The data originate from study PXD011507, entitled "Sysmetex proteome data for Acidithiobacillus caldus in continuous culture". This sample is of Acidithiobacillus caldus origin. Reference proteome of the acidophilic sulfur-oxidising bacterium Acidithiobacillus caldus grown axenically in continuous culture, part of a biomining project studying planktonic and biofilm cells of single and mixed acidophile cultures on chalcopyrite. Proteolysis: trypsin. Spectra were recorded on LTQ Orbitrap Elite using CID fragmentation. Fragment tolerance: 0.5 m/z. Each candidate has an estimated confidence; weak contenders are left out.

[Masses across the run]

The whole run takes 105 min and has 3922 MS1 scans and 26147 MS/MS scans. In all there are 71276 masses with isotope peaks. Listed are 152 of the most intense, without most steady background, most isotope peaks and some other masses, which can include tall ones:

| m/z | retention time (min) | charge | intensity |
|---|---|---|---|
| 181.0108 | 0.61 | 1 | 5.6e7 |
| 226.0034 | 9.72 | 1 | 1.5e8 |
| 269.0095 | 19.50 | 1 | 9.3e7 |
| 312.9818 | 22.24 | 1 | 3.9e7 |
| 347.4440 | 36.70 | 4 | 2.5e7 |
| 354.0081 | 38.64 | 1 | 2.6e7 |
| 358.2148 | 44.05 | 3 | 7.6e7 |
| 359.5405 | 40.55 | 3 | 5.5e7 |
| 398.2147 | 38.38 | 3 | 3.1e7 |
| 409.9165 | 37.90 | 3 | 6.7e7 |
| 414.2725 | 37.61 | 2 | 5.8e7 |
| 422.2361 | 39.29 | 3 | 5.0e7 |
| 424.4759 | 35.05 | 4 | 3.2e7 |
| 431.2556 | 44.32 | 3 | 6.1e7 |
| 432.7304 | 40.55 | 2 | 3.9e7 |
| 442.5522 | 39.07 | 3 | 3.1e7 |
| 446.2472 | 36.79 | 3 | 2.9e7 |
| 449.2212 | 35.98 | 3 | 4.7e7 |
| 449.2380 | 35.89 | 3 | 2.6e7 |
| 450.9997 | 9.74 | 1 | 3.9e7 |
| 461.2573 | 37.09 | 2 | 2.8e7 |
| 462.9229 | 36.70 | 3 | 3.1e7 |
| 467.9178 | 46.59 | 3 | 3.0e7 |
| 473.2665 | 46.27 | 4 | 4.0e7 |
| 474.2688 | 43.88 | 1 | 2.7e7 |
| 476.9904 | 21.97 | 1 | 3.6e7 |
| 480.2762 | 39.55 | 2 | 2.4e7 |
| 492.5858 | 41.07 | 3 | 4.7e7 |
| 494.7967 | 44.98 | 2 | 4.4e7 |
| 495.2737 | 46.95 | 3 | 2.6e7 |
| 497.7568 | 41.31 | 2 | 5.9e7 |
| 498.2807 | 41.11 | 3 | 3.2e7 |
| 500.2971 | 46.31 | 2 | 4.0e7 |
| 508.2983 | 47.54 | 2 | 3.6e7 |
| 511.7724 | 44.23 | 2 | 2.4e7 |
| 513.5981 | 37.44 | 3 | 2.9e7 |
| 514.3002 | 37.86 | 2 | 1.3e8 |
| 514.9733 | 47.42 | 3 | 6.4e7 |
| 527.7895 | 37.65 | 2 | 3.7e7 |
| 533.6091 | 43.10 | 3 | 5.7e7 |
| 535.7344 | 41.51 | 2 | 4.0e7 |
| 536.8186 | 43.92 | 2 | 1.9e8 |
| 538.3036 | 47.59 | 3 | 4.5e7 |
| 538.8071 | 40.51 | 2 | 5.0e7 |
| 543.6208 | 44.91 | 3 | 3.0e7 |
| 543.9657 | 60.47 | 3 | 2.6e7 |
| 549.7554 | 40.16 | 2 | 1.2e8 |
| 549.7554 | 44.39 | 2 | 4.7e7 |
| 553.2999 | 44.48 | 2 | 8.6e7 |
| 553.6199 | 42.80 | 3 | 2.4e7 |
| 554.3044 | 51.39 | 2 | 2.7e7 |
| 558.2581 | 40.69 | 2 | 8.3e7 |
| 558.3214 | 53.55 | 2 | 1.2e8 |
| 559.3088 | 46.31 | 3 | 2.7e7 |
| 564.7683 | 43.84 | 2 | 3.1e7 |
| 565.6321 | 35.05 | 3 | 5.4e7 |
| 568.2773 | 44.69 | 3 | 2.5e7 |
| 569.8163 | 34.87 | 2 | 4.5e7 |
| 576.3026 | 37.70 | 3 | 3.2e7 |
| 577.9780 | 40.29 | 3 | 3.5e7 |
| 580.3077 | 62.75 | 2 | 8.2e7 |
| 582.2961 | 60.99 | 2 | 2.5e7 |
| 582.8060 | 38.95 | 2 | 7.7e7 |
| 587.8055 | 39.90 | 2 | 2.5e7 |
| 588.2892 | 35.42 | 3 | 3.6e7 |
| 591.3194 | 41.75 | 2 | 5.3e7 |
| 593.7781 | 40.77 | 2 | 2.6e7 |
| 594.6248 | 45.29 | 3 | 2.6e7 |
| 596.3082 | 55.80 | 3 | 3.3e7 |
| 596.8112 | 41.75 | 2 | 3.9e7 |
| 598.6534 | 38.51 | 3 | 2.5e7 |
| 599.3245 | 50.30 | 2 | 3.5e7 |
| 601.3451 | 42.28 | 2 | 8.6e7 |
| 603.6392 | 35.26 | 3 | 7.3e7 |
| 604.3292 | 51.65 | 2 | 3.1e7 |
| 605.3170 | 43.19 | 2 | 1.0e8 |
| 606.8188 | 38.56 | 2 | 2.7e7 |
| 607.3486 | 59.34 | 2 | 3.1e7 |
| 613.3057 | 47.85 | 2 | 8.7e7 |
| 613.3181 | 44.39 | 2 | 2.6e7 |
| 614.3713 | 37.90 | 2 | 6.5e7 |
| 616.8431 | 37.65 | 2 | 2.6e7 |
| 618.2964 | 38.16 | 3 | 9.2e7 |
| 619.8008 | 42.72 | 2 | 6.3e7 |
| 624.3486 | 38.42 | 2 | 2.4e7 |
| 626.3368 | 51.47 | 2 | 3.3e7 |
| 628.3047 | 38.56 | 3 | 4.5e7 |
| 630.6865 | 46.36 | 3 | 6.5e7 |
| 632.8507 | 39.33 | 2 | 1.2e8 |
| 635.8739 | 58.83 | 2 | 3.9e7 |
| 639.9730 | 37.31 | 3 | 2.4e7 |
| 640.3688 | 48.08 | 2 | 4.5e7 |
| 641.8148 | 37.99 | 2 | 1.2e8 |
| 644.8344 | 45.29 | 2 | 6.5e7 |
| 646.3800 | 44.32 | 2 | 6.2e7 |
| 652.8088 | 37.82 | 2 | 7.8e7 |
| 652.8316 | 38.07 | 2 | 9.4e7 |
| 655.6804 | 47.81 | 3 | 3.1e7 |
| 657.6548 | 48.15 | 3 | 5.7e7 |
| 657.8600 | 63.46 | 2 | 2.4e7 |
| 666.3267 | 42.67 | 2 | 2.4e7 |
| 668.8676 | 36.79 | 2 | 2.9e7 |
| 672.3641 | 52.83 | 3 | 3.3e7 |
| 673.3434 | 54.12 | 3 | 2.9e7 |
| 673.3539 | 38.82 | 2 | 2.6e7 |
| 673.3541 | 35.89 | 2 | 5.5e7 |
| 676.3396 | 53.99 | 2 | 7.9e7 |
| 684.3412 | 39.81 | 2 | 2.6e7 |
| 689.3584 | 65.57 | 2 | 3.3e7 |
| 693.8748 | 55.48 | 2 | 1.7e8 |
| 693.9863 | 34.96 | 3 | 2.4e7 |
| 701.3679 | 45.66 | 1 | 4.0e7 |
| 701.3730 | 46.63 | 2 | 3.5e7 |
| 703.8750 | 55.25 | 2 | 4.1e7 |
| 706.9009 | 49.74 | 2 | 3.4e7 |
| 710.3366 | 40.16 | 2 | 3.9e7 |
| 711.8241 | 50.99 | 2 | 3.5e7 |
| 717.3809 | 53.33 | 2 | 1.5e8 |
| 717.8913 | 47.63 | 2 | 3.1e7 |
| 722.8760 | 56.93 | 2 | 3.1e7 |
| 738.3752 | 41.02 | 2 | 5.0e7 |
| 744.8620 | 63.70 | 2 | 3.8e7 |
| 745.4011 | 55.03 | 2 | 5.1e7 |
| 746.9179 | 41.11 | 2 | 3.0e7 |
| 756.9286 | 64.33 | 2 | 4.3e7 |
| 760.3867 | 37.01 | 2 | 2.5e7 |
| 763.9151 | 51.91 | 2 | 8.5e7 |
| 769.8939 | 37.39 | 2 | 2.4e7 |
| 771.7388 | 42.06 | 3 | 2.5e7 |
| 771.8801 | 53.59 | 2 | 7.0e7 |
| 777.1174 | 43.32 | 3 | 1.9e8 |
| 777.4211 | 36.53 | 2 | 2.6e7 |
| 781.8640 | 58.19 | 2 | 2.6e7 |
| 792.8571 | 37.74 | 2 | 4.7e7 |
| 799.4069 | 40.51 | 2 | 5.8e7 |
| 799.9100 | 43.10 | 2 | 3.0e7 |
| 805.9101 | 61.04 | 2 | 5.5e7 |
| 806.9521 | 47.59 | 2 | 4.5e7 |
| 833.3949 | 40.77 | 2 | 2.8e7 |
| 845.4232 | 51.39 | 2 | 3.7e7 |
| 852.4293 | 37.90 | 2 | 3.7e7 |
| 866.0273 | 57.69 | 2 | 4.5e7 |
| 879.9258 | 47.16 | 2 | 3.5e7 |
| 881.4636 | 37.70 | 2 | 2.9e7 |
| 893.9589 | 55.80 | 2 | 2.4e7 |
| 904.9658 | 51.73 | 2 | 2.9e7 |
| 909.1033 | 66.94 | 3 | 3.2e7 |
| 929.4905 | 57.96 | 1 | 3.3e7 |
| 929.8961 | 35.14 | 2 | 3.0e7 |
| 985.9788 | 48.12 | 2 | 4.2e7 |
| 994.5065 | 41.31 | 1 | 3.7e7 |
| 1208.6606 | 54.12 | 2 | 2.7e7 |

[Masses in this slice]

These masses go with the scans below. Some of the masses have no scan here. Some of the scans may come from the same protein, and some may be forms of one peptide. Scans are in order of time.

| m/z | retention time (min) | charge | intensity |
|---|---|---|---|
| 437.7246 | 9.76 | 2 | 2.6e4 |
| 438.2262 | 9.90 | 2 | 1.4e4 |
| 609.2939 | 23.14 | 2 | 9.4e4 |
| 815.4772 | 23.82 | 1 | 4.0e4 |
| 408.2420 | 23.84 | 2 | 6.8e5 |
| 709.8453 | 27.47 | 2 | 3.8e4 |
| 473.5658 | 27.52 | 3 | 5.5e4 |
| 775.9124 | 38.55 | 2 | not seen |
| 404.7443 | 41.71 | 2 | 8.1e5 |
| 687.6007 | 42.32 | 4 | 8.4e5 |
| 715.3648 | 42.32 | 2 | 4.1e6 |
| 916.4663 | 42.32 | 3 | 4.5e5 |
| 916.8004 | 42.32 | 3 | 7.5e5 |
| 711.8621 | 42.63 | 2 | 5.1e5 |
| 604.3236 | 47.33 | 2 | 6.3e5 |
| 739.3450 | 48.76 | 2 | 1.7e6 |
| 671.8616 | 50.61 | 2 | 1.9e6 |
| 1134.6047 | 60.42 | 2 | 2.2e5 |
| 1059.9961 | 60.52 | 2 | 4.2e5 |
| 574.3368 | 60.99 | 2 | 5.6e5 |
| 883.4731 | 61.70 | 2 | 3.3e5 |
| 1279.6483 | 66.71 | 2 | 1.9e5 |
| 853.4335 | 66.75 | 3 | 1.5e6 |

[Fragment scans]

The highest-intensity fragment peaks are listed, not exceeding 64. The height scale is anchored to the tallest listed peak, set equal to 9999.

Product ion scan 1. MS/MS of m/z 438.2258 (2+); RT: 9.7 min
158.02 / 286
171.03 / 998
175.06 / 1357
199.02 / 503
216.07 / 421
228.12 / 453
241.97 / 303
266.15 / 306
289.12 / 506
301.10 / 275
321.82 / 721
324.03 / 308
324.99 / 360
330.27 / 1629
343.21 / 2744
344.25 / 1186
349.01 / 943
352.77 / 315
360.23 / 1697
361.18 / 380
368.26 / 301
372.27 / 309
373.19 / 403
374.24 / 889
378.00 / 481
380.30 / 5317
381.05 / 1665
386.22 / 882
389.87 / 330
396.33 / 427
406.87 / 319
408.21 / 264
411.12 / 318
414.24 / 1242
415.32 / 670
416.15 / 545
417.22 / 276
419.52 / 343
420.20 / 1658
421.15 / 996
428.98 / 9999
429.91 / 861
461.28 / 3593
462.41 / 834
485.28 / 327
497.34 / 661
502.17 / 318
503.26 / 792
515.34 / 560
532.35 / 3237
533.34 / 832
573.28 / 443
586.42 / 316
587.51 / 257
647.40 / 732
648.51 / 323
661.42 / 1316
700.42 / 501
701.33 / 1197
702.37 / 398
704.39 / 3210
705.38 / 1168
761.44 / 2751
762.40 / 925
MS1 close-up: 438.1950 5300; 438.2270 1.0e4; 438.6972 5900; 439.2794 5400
Leading candidate: LGGDATANR with an M+1 precursor (confidence 99%)
Protein: Glycosyl hydrolase (BAE27_04925, A0A1E7YP11)
Fragment assignments:
b2	171.03
y1	175.06
b3	228.12
y2	289.12
b4	343.21
y3	360.23
y3 13C	361.18
a5	386.22
b5	414.24
precursor-H2O²⁺	428.98
y4	461.28
y4 13C	462.41
b6-H2O	497.34
y5	532.35
y5 13C	533.34
b7	586.42
y6	647.40
y6 13C	648.51
b8	700.42
y7	704.39
y7 13C	705.38
y8	761.44
y8 13C	762.40

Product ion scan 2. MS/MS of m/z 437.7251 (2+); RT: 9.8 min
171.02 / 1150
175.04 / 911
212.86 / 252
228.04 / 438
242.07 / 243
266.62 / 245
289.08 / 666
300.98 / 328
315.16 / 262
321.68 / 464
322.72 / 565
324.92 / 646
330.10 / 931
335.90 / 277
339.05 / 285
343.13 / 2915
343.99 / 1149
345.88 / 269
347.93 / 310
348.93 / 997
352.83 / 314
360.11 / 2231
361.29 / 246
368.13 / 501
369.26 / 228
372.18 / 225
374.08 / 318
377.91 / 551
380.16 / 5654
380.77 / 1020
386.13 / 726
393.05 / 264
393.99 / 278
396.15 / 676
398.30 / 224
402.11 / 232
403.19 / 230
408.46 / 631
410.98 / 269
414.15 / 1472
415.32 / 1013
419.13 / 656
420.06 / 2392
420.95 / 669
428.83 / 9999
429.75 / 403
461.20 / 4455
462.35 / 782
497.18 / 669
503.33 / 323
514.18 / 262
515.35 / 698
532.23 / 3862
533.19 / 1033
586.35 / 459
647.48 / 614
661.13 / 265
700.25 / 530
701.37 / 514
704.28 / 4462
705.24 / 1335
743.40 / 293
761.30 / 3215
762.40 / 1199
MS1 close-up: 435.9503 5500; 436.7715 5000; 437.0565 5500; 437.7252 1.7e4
Leading candidate: LGGDATANR (confidence 99%)
Protein: Glycosyl hydrolase (BAE27_04925, A0A1E7YP11)
Fragment assignments:
b2	171.02
y1	175.04
b3	228.04
y2	289.08
b4	343.13
y3	360.11
y3 13C	361.29
a5	386.13
b5-H2O	396.15
b5	414.15
precursor-H2O²⁺	428.83
y4	461.20
y4 13C	462.35
b6-H2O	497.18
y5-H2O	514.18
y5	532.23
y5 13C	533.19
b7	586.35
b8	700.25
y7	704.28
y7 13C	705.24
y8	761.30
y8 13C	762.40

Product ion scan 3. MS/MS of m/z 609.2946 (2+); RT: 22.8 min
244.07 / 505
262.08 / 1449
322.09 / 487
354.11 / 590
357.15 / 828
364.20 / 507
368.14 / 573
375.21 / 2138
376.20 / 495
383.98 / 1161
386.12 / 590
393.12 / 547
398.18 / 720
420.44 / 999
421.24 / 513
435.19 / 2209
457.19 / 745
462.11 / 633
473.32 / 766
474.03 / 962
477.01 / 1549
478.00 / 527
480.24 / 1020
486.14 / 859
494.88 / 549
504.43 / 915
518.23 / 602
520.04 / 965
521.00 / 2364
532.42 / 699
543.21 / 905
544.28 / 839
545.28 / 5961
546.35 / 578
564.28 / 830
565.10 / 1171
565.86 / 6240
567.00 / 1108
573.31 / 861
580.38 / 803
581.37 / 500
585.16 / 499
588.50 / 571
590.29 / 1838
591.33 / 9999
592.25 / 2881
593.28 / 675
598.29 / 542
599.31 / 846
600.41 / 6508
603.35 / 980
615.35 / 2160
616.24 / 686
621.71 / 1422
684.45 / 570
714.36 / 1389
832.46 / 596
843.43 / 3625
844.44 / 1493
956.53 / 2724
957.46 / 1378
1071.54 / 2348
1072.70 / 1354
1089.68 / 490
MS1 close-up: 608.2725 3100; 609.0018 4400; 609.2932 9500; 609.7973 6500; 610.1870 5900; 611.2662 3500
Leading candidate: GGRDNDVELDK (confidence 99%)
Protein: ATP-dependent Clp protease ATP-binding subunit ClpX (clpX, A0A1E7YN30)
Fragment assignments:
y2	262.08
b4-H2O	368.14
y3	375.21
y3 13C	376.20
b4	386.12
y4	504.43
b6-NH3	598.29
precursor-H2O²⁺	600.41
y5	603.35
b6	615.35
b6 13C	616.24
b7	714.36
y7	832.46
b8	843.43
b8 13C	844.44
b9	956.53
b9 13C	957.46
b10	1071.54
b10 13C	1072.70

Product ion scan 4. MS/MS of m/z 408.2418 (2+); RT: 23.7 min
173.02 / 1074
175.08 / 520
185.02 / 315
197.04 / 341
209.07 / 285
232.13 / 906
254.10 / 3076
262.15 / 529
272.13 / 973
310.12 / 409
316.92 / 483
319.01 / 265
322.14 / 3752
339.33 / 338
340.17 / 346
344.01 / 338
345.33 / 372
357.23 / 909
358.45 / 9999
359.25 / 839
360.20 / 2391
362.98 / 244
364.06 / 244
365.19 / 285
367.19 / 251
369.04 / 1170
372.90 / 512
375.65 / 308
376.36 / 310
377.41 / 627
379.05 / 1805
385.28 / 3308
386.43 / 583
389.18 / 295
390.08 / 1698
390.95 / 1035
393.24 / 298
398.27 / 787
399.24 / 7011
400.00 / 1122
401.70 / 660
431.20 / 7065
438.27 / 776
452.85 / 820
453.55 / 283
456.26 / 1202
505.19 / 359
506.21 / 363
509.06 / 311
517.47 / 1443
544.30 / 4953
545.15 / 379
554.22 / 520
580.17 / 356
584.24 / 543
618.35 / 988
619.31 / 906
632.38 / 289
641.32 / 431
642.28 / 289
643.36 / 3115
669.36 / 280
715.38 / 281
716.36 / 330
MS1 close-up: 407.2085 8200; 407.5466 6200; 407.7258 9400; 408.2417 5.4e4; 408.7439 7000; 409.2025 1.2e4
Leading candidate: ATVLAQGR (confidence 99%)
Protein: Large ribosomal subunit protein bL21 (rplU, A0A1S6GPC9)
Fragment assignments:
b2	173.02
y1	175.08
y2	232.13
b3-H2O	254.10
b3	272.13
y6²⁺	322.14
a4	357.23
y3	360.20
b4-H2O	367.19
b4	385.28
b4 13C	386.43
precursor-H2O²⁺	399.24
y4	431.20
b5-H2O	438.27
b5	456.26
y5	544.30
y5 13C	545.15
b6	584.24
b7	641.32
y6	643.36

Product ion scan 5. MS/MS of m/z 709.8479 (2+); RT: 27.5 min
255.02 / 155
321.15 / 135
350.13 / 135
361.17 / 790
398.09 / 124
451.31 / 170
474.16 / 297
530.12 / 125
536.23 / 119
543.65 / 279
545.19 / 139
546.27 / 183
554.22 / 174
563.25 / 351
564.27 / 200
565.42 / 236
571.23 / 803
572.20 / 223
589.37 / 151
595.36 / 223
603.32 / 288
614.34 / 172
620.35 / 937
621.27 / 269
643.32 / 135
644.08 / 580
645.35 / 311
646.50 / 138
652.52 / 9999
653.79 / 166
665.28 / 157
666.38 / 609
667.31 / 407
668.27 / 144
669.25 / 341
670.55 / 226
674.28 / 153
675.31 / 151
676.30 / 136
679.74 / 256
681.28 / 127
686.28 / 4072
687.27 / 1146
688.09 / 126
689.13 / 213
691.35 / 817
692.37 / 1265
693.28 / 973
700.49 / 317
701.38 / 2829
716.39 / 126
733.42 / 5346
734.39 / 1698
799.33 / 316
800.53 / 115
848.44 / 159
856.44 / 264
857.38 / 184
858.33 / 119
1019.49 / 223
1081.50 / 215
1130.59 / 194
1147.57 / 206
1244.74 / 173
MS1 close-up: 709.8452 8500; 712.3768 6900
Leading candidate: DRQGNDIGPQYR (confidence 99%)
Protein: Peptide methionine sulfoxide reductase MsrA (msrA, A0A1E7YTK4)
Fragment assignments:
y4	563.25
y10-H2O²⁺	565.42
b5	571.23
b5 13C	572.20
y5-NH3	603.32
y5	620.35
y5 13C	621.27
y11²⁺	652.52
b6-NH3	669.25
b6	686.28
b6 13C	687.27
y6	733.42
y6 13C	734.39
b7	799.33
b7 13C	800.53
b8	856.44
b8 13C	857.38
y9	1019.49
b10	1081.50
y10	1147.57

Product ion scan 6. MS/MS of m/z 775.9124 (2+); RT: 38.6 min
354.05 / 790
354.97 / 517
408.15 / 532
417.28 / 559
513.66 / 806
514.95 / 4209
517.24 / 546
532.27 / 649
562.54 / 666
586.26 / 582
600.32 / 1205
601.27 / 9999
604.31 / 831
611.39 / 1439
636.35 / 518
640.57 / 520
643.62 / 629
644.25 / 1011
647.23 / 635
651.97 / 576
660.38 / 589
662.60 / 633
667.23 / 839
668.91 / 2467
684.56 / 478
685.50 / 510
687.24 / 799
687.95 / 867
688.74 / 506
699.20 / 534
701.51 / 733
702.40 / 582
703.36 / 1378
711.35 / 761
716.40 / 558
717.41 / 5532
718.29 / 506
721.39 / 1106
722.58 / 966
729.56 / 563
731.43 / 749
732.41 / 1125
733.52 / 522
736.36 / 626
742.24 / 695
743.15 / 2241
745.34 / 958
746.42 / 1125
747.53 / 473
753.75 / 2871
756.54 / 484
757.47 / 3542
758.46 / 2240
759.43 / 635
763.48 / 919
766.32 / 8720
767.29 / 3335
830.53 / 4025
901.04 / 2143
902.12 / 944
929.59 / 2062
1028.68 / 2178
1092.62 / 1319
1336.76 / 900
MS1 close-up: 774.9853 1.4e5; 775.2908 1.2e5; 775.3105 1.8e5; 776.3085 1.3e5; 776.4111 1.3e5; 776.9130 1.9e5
Leading candidate: TLDEYVIGQDAAKK (confidence 99%)
Protein: ATP-dependent Clp protease ATP-binding subunit ClpX (clpX, A0A1E7YN30)
Fragment assignments:
y4	417.28
y5	532.27
b5-H2O	604.31
y11²⁺	611.39
y6	660.38
y12²⁺	668.91
b6-H2O	703.36
y7	717.41
y7 13C	718.29
b6	721.39
y8	830.53
y9	929.59
y10	1092.62
y12	1336.76

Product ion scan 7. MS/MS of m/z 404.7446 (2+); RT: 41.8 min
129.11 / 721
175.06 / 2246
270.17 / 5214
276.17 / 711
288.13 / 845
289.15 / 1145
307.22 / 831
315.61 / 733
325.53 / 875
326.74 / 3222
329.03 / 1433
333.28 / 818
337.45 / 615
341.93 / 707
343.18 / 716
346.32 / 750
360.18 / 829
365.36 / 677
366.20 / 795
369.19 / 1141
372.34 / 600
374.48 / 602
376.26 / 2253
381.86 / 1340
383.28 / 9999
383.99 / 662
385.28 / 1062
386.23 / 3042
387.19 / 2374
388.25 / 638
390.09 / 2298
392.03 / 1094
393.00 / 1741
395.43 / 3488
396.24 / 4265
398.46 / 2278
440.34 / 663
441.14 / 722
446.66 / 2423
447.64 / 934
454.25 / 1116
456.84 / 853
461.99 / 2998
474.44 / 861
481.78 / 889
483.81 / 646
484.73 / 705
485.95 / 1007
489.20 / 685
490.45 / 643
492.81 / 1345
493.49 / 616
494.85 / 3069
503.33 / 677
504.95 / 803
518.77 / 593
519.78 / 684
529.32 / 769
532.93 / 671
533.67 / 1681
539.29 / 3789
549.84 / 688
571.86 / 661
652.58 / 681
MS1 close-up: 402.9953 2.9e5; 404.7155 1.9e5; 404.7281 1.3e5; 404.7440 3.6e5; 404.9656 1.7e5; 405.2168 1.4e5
Leading candidate: no peptide assigned

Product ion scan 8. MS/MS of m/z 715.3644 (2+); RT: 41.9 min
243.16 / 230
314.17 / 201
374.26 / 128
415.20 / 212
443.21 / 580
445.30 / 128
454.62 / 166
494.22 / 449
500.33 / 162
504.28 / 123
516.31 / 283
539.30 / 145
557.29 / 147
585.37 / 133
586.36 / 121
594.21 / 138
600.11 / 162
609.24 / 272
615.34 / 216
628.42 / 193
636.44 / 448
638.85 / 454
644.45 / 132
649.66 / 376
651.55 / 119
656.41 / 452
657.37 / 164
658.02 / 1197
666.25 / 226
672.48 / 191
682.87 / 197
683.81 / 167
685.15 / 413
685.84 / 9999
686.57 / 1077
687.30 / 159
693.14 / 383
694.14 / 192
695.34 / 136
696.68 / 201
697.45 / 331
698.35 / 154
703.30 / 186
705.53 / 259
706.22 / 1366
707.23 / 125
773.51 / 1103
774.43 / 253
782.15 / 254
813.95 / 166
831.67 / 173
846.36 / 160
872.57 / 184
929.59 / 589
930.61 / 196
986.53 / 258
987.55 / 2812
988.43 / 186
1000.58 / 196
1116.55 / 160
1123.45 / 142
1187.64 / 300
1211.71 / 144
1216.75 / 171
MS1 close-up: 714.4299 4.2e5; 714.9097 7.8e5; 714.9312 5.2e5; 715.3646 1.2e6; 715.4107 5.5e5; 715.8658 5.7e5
Leading candidate: IEAEPGSELTLDR (confidence 90%)
Protein: Large ribosomal subunit protein bL21 (rplU, A0A1S6GPC9)
Fragment assignments:
b2	243.16
b3	314.17
a4	415.20
b4	443.21
y9²⁺	494.22
a7	656.41
b7-H2O	666.25
precursor-H2O²⁺	706.22
y9	987.55
y9 13C	988.43
y11	1187.64

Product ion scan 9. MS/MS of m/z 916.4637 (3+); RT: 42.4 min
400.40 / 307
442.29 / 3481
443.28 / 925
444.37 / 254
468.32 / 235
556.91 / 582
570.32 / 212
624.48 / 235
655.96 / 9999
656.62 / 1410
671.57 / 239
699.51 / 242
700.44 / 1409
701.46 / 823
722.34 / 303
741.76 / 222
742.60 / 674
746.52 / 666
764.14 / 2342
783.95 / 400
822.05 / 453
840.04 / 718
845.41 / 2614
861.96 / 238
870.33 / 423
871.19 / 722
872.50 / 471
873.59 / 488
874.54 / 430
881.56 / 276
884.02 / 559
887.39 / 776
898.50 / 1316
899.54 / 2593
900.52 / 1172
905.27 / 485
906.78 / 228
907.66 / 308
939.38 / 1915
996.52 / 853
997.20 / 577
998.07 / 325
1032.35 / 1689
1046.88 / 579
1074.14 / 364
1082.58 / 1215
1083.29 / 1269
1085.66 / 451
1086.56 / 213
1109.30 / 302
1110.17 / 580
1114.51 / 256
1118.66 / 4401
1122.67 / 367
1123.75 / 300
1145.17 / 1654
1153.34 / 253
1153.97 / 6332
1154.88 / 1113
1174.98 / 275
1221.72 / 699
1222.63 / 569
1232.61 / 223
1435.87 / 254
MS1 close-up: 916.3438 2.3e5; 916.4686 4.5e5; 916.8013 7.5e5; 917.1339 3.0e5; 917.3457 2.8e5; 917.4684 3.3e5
Leading candidate: VDANIATADHNVPTTDRAAGISDPVAR (confidence 90%)
Protein: 3-isopropylmalate dehydratase large subunit (leuC, A0A1E7YMP0)
Fragment assignments:
y4	442.29
y4 13C	443.28
y11²⁺	556.91
y13-H2O²⁺	655.96
y15²⁺	764.14
y25³⁺	845.41
y18²⁺ or y10-NH3	939.38
y20²⁺	1032.35
y21²⁺	1082.58
b11	1122.67
b11 13C	1123.75
b23²⁺	1153.97
b12	1221.72
b12 13C	1222.63

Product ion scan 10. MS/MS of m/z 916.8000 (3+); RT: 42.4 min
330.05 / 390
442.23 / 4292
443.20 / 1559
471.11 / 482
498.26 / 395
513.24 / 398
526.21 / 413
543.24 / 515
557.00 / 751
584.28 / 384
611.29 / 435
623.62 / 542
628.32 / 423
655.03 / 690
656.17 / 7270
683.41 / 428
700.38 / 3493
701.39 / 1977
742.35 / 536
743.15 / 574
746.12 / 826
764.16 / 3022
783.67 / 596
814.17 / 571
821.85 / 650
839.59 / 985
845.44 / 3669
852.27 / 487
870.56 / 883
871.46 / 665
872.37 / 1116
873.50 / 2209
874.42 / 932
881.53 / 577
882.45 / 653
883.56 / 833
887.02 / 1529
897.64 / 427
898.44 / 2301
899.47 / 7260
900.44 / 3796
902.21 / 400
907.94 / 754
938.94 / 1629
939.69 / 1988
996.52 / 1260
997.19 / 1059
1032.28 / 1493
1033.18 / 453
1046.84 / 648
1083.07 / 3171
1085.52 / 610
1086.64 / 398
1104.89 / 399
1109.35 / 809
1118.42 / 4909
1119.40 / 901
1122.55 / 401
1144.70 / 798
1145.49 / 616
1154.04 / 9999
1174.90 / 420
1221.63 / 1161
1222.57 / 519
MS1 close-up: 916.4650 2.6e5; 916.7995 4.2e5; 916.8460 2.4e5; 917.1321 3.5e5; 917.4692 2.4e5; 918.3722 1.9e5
Leading candidate: VDANIATADHNVPTTDRAAGISDPVAR with an M+1 precursor (confidence 55%) / VDANIATADHN[Deamidated]VPTTDRAAGISDPVAR (confidence 15%) / none of these (confidence 30%)
Protein: 3-isopropylmalate dehydratase large subunit (leuC, A0A1E7YMP0), if the peptide is right
Fragment assignments for the first candidate:
y4	442.23
y4 13C	443.20
b5	513.24
b6	584.28
b12²⁺	611.29
y22³⁺	746.12
y15²⁺	764.16
y25³⁺	845.44
y17²⁺	870.56
y26³⁺	883.56
y18²⁺	938.94
y20²⁺	1032.28
y22²⁺	1118.42
b11	1122.55
b23²⁺	1154.04
y23²⁺	1174.90
b12	1221.63
b12 13C	1222.57

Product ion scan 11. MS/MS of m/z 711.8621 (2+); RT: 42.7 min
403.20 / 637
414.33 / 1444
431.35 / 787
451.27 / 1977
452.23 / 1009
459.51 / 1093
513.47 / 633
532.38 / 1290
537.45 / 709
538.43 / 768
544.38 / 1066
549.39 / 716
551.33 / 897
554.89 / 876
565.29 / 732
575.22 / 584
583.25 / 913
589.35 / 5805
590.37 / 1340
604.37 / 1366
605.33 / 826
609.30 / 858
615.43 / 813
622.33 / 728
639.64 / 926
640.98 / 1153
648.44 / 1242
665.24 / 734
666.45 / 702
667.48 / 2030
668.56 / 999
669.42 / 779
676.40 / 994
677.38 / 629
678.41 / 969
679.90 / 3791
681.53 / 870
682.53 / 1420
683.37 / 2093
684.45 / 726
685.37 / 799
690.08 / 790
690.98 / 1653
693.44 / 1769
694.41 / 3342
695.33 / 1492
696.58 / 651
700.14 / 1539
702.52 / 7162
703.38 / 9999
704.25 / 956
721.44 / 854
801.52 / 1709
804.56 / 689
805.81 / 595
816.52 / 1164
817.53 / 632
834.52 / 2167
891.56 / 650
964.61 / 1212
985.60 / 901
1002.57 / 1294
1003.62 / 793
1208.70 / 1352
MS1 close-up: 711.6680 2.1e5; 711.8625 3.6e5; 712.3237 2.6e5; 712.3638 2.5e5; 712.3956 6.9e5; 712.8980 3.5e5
Compared with scan 6, the neutral mass is about 128.10 Da lighter. The peaks in common include scan 6's b6. Moved by the same mass: scan 6's y6 to 532.38 (y5 here), y7 to 589.35 (y6 here), y8 to 702.52 (y7 here), y9 to 801.52 (y8 here), y10 to 964.61 (y9 here).
Leading candidate: TLDEYVIGQDAAK (confidence 99%)
Protein: ATP-dependent Clp protease ATP-binding subunit ClpX (clpX, A0A1E7YN30)
Fragment assignments:
a4	431.35
y5	532.38
y10-H2O²⁺	538.43
y6	589.35
y6 13C	590.37
b5-H2O	604.37
b5	622.33
y7-NH3	685.37
a6	693.44
y7	702.52
b6	721.44
y8	801.52
b7-H2O	816.52
b7	834.52
b8	891.56
y9	964.61
b9-NH3	1002.57
b9-NH3 13C	1003.62
y11	1208.70

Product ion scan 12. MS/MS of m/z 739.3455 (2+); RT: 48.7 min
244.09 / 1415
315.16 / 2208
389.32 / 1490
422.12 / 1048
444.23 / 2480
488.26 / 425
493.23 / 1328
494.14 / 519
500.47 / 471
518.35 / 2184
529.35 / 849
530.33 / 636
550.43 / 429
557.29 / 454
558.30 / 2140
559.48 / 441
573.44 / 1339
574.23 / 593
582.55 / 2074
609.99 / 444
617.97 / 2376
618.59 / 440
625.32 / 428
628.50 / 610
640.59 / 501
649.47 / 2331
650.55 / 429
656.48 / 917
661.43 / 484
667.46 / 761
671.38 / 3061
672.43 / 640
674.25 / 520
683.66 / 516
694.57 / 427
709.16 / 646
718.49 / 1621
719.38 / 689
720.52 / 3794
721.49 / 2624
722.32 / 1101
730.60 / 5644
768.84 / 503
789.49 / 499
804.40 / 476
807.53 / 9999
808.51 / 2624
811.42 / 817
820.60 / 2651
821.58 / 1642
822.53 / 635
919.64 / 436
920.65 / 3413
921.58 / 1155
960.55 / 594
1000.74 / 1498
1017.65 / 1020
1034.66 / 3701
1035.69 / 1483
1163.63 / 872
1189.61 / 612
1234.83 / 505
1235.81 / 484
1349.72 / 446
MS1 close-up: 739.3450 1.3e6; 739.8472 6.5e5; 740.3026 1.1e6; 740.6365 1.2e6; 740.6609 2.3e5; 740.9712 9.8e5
Leading candidate: no reliable match

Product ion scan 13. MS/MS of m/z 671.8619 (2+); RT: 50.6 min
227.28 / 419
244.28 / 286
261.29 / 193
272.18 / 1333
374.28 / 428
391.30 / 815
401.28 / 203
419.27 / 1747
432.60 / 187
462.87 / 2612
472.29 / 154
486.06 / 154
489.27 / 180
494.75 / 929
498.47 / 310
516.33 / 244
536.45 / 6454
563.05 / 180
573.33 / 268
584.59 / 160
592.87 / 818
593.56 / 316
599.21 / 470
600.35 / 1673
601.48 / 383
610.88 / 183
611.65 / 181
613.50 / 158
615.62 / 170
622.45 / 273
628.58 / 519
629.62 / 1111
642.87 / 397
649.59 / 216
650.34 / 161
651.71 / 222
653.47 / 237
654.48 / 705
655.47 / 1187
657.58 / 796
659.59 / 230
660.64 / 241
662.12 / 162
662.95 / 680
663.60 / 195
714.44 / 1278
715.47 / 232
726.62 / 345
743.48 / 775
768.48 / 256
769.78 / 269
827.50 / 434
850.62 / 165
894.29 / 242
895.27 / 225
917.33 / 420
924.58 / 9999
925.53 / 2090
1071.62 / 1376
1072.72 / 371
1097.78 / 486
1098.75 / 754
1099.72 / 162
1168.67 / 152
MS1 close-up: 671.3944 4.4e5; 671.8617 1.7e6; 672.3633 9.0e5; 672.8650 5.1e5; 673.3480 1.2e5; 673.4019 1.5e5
Leading candidate: SAIFPLNPAQER (confidence 99%)
Protein: Peptide methionine sulfoxide reductase MsrA (msrA, A0A1E7YTK4)
Fragment assignments:
a3	244.28
b3	272.18
a4	391.30
b4-H2O	401.28
b4	419.27
y8²⁺	462.87
b5-H2O	498.47
b5	516.33
y9²⁺	536.45
y10²⁺	592.87
y5	600.35
y11²⁺	628.58
b6	629.62
precursor-H2O²⁺	662.95
y6	714.44
b7	743.48
y7	827.50
y8	924.58
y8 13C	925.53
y9	1071.62
y9 13C	1072.72
b11	1168.67

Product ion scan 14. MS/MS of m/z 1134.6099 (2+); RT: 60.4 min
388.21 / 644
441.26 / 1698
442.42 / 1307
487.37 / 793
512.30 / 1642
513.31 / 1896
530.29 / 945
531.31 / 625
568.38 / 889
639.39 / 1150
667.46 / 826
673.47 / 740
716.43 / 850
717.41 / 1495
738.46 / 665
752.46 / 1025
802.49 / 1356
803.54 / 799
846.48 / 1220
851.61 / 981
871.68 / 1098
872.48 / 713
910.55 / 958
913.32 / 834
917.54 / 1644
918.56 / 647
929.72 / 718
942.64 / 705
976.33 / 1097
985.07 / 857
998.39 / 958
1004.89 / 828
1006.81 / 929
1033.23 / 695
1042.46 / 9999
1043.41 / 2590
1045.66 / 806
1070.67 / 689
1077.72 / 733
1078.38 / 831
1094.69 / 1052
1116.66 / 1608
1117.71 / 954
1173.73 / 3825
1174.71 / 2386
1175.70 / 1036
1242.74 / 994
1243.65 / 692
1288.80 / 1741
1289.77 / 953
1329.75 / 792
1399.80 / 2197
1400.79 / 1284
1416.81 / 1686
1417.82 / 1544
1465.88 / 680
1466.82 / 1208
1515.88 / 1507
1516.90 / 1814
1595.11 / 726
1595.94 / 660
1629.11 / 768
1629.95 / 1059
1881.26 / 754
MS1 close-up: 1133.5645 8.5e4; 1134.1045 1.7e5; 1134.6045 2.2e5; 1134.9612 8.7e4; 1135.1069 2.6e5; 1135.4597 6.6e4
Leading candidate: IAPEDILVQDGAKDEWVQIK with an M+1 precursor (confidence 95%)
Protein: Glycosyl hydrolase (BAE27_04925, A0A1E7YP11)
Fragment assignments:
y3	388.21
y4	487.37
b6	639.39
y5	673.47
b7	752.46
y6	802.49
y6 13C	803.54
b8	851.61
y15²⁺	871.68
y7	917.54
y7 13C	918.56
y18-H2O²⁺	1033.23
y18²⁺	1042.46
y8	1045.66
b10	1094.69
y9	1116.66
y9 13C	1117.71
y10	1173.73
y10 13C	1174.71
y11	1288.80
y11 13C	1289.77
y12-NH3	1399.80
y12-NH3 13C	1400.79
y12	1416.81
y12 13C	1417.82
b14	1465.88
y13	1515.88
y14	1629.11

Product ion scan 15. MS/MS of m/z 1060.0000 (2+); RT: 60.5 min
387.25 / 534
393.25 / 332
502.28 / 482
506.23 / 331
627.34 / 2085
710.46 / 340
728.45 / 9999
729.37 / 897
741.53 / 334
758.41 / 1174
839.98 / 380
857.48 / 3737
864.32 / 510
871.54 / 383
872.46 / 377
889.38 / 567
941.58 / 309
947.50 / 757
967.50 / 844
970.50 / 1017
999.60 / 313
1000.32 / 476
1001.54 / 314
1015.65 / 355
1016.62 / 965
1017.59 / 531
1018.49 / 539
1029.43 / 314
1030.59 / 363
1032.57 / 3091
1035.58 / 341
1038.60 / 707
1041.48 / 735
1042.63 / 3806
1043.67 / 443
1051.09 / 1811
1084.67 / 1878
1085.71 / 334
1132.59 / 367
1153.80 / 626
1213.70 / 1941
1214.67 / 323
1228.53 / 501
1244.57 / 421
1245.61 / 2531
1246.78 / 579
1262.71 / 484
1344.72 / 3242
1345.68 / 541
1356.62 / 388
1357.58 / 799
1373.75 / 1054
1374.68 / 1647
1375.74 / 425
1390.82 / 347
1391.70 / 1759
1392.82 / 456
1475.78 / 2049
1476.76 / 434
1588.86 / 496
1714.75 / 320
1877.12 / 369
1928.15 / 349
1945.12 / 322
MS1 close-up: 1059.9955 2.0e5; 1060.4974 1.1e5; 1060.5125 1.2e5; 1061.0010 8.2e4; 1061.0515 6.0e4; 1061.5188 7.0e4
Leading candidate: QNSSNLMMENLEPEDLVR (confidence 99%)
Protein: ATP-dependent Clp protease ATP-binding subunit ClpX (clpX, A0A1E7YN30)
Fragment assignments:
y3	387.25
y4	502.28
b6-NH3	627.34
y6-H2O	710.46
y6	728.45
y6 13C	729.37
b7-NH3	758.41
y7	857.48
b8-NH3	889.38
y8	970.50
b9-NH3	1018.49
b9	1035.58
precursor-H2O²⁺	1051.09
y9	1084.67
y9 13C	1085.71
b10-NH3	1132.59
y10	1213.70
y10 13C	1214.67
b11-H2O	1244.57
b11-NH3	1245.61
b11-NH3 13C	1246.78
b11	1262.71
y11	1344.72
y11 13C	1345.68
b12-H2O	1373.75
b12-NH3	1374.68
b12-NH3 13C	1375.74
b12	1391.70
b12 13C	1392.82
y12	1475.78
y12 13C	1476.76
y13	1588.86
b15-H2O	1714.75

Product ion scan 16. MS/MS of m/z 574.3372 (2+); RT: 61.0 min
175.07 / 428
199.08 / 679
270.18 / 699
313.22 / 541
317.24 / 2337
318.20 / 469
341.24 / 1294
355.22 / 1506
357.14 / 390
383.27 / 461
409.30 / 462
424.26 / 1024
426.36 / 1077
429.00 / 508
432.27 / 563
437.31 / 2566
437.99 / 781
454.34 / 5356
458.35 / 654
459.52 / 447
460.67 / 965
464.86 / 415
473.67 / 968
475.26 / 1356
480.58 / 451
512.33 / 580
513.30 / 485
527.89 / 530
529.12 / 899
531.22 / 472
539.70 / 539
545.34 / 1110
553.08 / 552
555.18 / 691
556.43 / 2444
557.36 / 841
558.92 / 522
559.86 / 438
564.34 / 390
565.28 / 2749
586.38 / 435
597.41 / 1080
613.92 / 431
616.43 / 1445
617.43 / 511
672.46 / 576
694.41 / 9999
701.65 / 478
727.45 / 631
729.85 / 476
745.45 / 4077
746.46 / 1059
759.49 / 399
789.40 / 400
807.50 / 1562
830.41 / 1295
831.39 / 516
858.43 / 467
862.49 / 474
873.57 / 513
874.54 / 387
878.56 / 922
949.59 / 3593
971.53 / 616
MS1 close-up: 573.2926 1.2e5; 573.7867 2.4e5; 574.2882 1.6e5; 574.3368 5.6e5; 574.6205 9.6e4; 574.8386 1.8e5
Leading candidate: VVAALPQFFR (confidence 95%)
Protein: Uncharacterized protein (BAE27_09625, A0A1E7YM61)
Fragment assignments:
y1	175.07
b3	270.18
a4	313.22
b4	341.24
a5	426.36
b5	454.34
y8²⁺	475.26
precursor-H2O²⁺	565.28
y4	597.41
y5	694.41
y6	807.50
y7	878.56
y8	949.59

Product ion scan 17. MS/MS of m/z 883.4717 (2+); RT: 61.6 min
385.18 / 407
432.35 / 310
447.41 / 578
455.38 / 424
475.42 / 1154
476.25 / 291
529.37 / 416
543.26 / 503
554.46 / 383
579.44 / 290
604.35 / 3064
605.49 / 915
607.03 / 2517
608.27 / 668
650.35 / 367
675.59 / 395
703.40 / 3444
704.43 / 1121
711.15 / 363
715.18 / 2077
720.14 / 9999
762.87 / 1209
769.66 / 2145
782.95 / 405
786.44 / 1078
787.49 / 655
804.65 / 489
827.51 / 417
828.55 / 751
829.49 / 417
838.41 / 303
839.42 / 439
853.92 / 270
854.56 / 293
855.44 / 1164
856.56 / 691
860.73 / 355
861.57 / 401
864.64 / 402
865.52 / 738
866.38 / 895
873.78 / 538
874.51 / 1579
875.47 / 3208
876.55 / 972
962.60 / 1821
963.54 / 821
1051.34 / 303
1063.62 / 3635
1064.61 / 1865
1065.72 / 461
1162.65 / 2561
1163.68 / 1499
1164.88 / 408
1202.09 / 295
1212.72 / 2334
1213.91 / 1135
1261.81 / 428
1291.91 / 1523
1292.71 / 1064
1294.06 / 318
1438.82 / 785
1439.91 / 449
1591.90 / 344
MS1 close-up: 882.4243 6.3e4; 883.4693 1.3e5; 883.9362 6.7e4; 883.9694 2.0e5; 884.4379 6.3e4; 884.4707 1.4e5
Leading candidate: [Gln->pyro-Glu]-QLLHEVTSPQAFSGLR (confidence 99%)
Protein: 3-isopropylmalate dehydratase large subunit (leuC, A0A1E7YMP0)
Fragment assignments:
y4	432.35
a4	447.41
b4	475.42
b4 13C	476.25
y5	579.44
b5	604.35
b5 13C	605.49
y6	650.35
b6	703.40
b6 13C	704.43
y13²⁺	715.18
b7-H2O	786.44
y8	875.47
y8 13C	876.55
y9	962.60
y9 13C	963.54
y10	1063.62
y10 13C	1064.61
y11	1162.65
y11 13C	1163.68
b15	1591.90

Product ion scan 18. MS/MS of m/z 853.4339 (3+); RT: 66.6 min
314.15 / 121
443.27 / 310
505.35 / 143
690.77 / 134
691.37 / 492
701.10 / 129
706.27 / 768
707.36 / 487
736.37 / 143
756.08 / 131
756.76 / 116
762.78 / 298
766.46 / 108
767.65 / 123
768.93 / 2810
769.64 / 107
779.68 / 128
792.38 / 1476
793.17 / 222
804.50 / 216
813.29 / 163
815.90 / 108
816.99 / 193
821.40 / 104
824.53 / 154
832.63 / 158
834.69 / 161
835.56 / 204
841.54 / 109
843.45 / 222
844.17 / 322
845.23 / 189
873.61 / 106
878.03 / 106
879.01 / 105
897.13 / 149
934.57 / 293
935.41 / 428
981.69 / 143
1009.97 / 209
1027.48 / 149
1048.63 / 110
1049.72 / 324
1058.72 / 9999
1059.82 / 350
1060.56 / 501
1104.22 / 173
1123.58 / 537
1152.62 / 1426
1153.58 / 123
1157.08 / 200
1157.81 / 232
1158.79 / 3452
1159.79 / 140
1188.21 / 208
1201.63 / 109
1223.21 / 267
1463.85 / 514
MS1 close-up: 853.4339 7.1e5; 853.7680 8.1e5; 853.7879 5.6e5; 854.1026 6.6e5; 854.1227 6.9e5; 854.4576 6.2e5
Leading candidate: IEAEPGSELTLDRVLMLGEGSDAR (confidence 99%)
Protein: Large ribosomal subunit protein bL21 (rplU, A0A1S6GPC9)
Fragment assignments:
b4	443.27
y7	691.37
y8	804.50
b17²⁺	934.57
y9	935.41
y19²⁺	1009.97
y20-H2O²⁺	1049.72
y20²⁺	1058.72
b22²⁺	1157.08
y22²⁺	1158.79
y23²⁺	1223.21

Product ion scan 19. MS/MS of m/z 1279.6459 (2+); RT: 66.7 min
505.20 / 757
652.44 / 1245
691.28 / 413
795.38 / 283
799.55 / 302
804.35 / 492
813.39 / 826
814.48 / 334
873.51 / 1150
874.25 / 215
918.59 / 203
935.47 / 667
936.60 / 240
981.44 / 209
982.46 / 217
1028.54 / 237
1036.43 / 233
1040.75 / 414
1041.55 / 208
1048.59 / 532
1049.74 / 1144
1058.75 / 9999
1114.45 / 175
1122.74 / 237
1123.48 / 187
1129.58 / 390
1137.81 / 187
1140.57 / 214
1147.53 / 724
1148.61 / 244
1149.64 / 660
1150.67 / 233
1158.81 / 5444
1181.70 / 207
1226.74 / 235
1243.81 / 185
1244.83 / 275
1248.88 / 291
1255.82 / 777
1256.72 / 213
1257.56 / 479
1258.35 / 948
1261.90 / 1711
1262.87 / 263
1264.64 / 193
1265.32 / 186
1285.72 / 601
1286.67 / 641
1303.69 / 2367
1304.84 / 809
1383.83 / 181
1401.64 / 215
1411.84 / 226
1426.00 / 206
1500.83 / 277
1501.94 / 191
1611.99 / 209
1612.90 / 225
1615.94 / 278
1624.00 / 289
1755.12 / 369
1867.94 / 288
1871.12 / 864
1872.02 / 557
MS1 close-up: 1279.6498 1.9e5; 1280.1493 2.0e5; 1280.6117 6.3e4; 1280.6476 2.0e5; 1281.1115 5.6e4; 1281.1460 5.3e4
Same neutral mass as scan 18, at another charge and at about the same time. The peaks in common include that scan's y7, y8, y9, y20²⁺ and y22²⁺.
Leading candidate: IEAEPGSELTLDRVLMLGEGSDAR (confidence 99%)
Protein: Large ribosomal subunit protein bL21 (rplU, A0A1S6GPC9)
Fragment assignments:
y5	505.20
y12²⁺	652.44
y7	691.28
b8-H2O	795.38
y8	804.35
b8	813.39
b8 13C	814.48
y16²⁺	873.51
y9	935.47
y9 13C	936.60
y18²⁺	981.44
y10	1048.59
y20-H2O²⁺	1049.74
y20²⁺	1058.75
y11-H2O	1129.58
b11	1140.57
y11	1147.53
y11 13C	1148.61
y22²⁺	1158.81
y12-H2O	1285.72
y12-NH3	1286.67
y12	1303.69
y12 13C	1304.84
y13-NH3	1401.64
b13	1411.84
b15	1624.00
b17	1867.94

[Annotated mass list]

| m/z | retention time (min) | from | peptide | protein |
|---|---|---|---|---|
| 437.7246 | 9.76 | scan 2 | LGGDATANR | Glycosyl hydrolase (A0A1E7YP11) |
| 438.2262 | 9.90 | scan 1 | LGGDATANR with an M+1 precursor | Glycosyl hydrolase (A0A1E7YP11) |
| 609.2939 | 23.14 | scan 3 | GGRDNDVELDK | clpX |
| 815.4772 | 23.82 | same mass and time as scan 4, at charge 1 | ATVLAQGR | rplU |
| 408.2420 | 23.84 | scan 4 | ATVLAQGR | rplU |
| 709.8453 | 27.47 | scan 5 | DRQGNDIGPQYR | msrA |
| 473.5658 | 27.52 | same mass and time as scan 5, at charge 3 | DRQGNDIGPQYR | msrA |
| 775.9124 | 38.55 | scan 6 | TLDEYVIGQDAAKK | clpX |
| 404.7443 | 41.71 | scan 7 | unknown | - |
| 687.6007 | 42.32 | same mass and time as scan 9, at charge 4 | VDANIATADHNVPTTDRAAGISDPVAR | leuC |
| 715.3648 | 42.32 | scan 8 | IEAEPGSELTLDR | rplU |
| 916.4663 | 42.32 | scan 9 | VDANIATADHNVPTTDRAAGISDPVAR | leuC |
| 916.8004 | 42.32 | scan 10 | VDANIATADHNVPTTDRAAGISDPVAR with an M+1 precursor (uncertain) | leuC, if the peptide is right |
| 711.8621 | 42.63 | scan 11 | TLDEYVIGQDAAK | clpX |
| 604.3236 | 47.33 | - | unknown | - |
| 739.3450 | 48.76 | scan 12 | unknown | - |
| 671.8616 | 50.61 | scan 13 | SAIFPLNPAQER | msrA |
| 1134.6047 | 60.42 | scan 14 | IAPEDILVQDGAKDEWVQIK with an M+1 precursor | Glycosyl hydrolase (A0A1E7YP11) |
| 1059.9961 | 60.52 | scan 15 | QNSSNLMMENLEPEDLVR | clpX |
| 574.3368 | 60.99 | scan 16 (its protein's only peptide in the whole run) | VVAALPQFFR | Uncharacterized protein (A0A1E7YM61) (rests on one peptide) |
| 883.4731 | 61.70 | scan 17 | [Gln->pyro-Glu]-QLLHEVTSPQAFSGLR | leuC |
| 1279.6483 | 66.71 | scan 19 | IEAEPGSELTLDRVLMLGEGSDAR | rplU |
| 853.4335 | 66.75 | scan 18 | IEAEPGSELTLDRVLMLGEGSDAR | rplU |

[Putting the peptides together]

- Scans 1, 2 and 14: 2 peptides of Glycosyl hydrolase (BAE27_04925, A0A1E7YP11). These scans cover residues 137-145 and 496-515 of its 791 residues.
- Scans 3, 6, 11 and 15: 4 peptides of ATP-dependent Clp protease ATP-binding subunit ClpX (clpX, A0A1E7YN30). These scans cover residues 73-86, 105-115 and 282-299 of its 427 residues.
- Scans 4, 8, 18 and 19: 3 peptides of Large ribosomal subunit protein bL21 (rplU, A0A1S6GPC9). These scans cover residues 42-65 and 78-85 of its 120 residues.
- Scans 5 and 13: 2 peptides of Peptide methionine sulfoxide reductase MsrA (msrA, A0A1E7YTK4). These scans cover residues 101-124 of its 198 residues.
- Scans 9 and 17: 2 peptides of 3-isopropylmalate dehydratase large subunit (leuC, A0A1E7YMP0). These scans cover residues 31-46 and 55-81 of its 469 residues. Scan 10 may belong here too.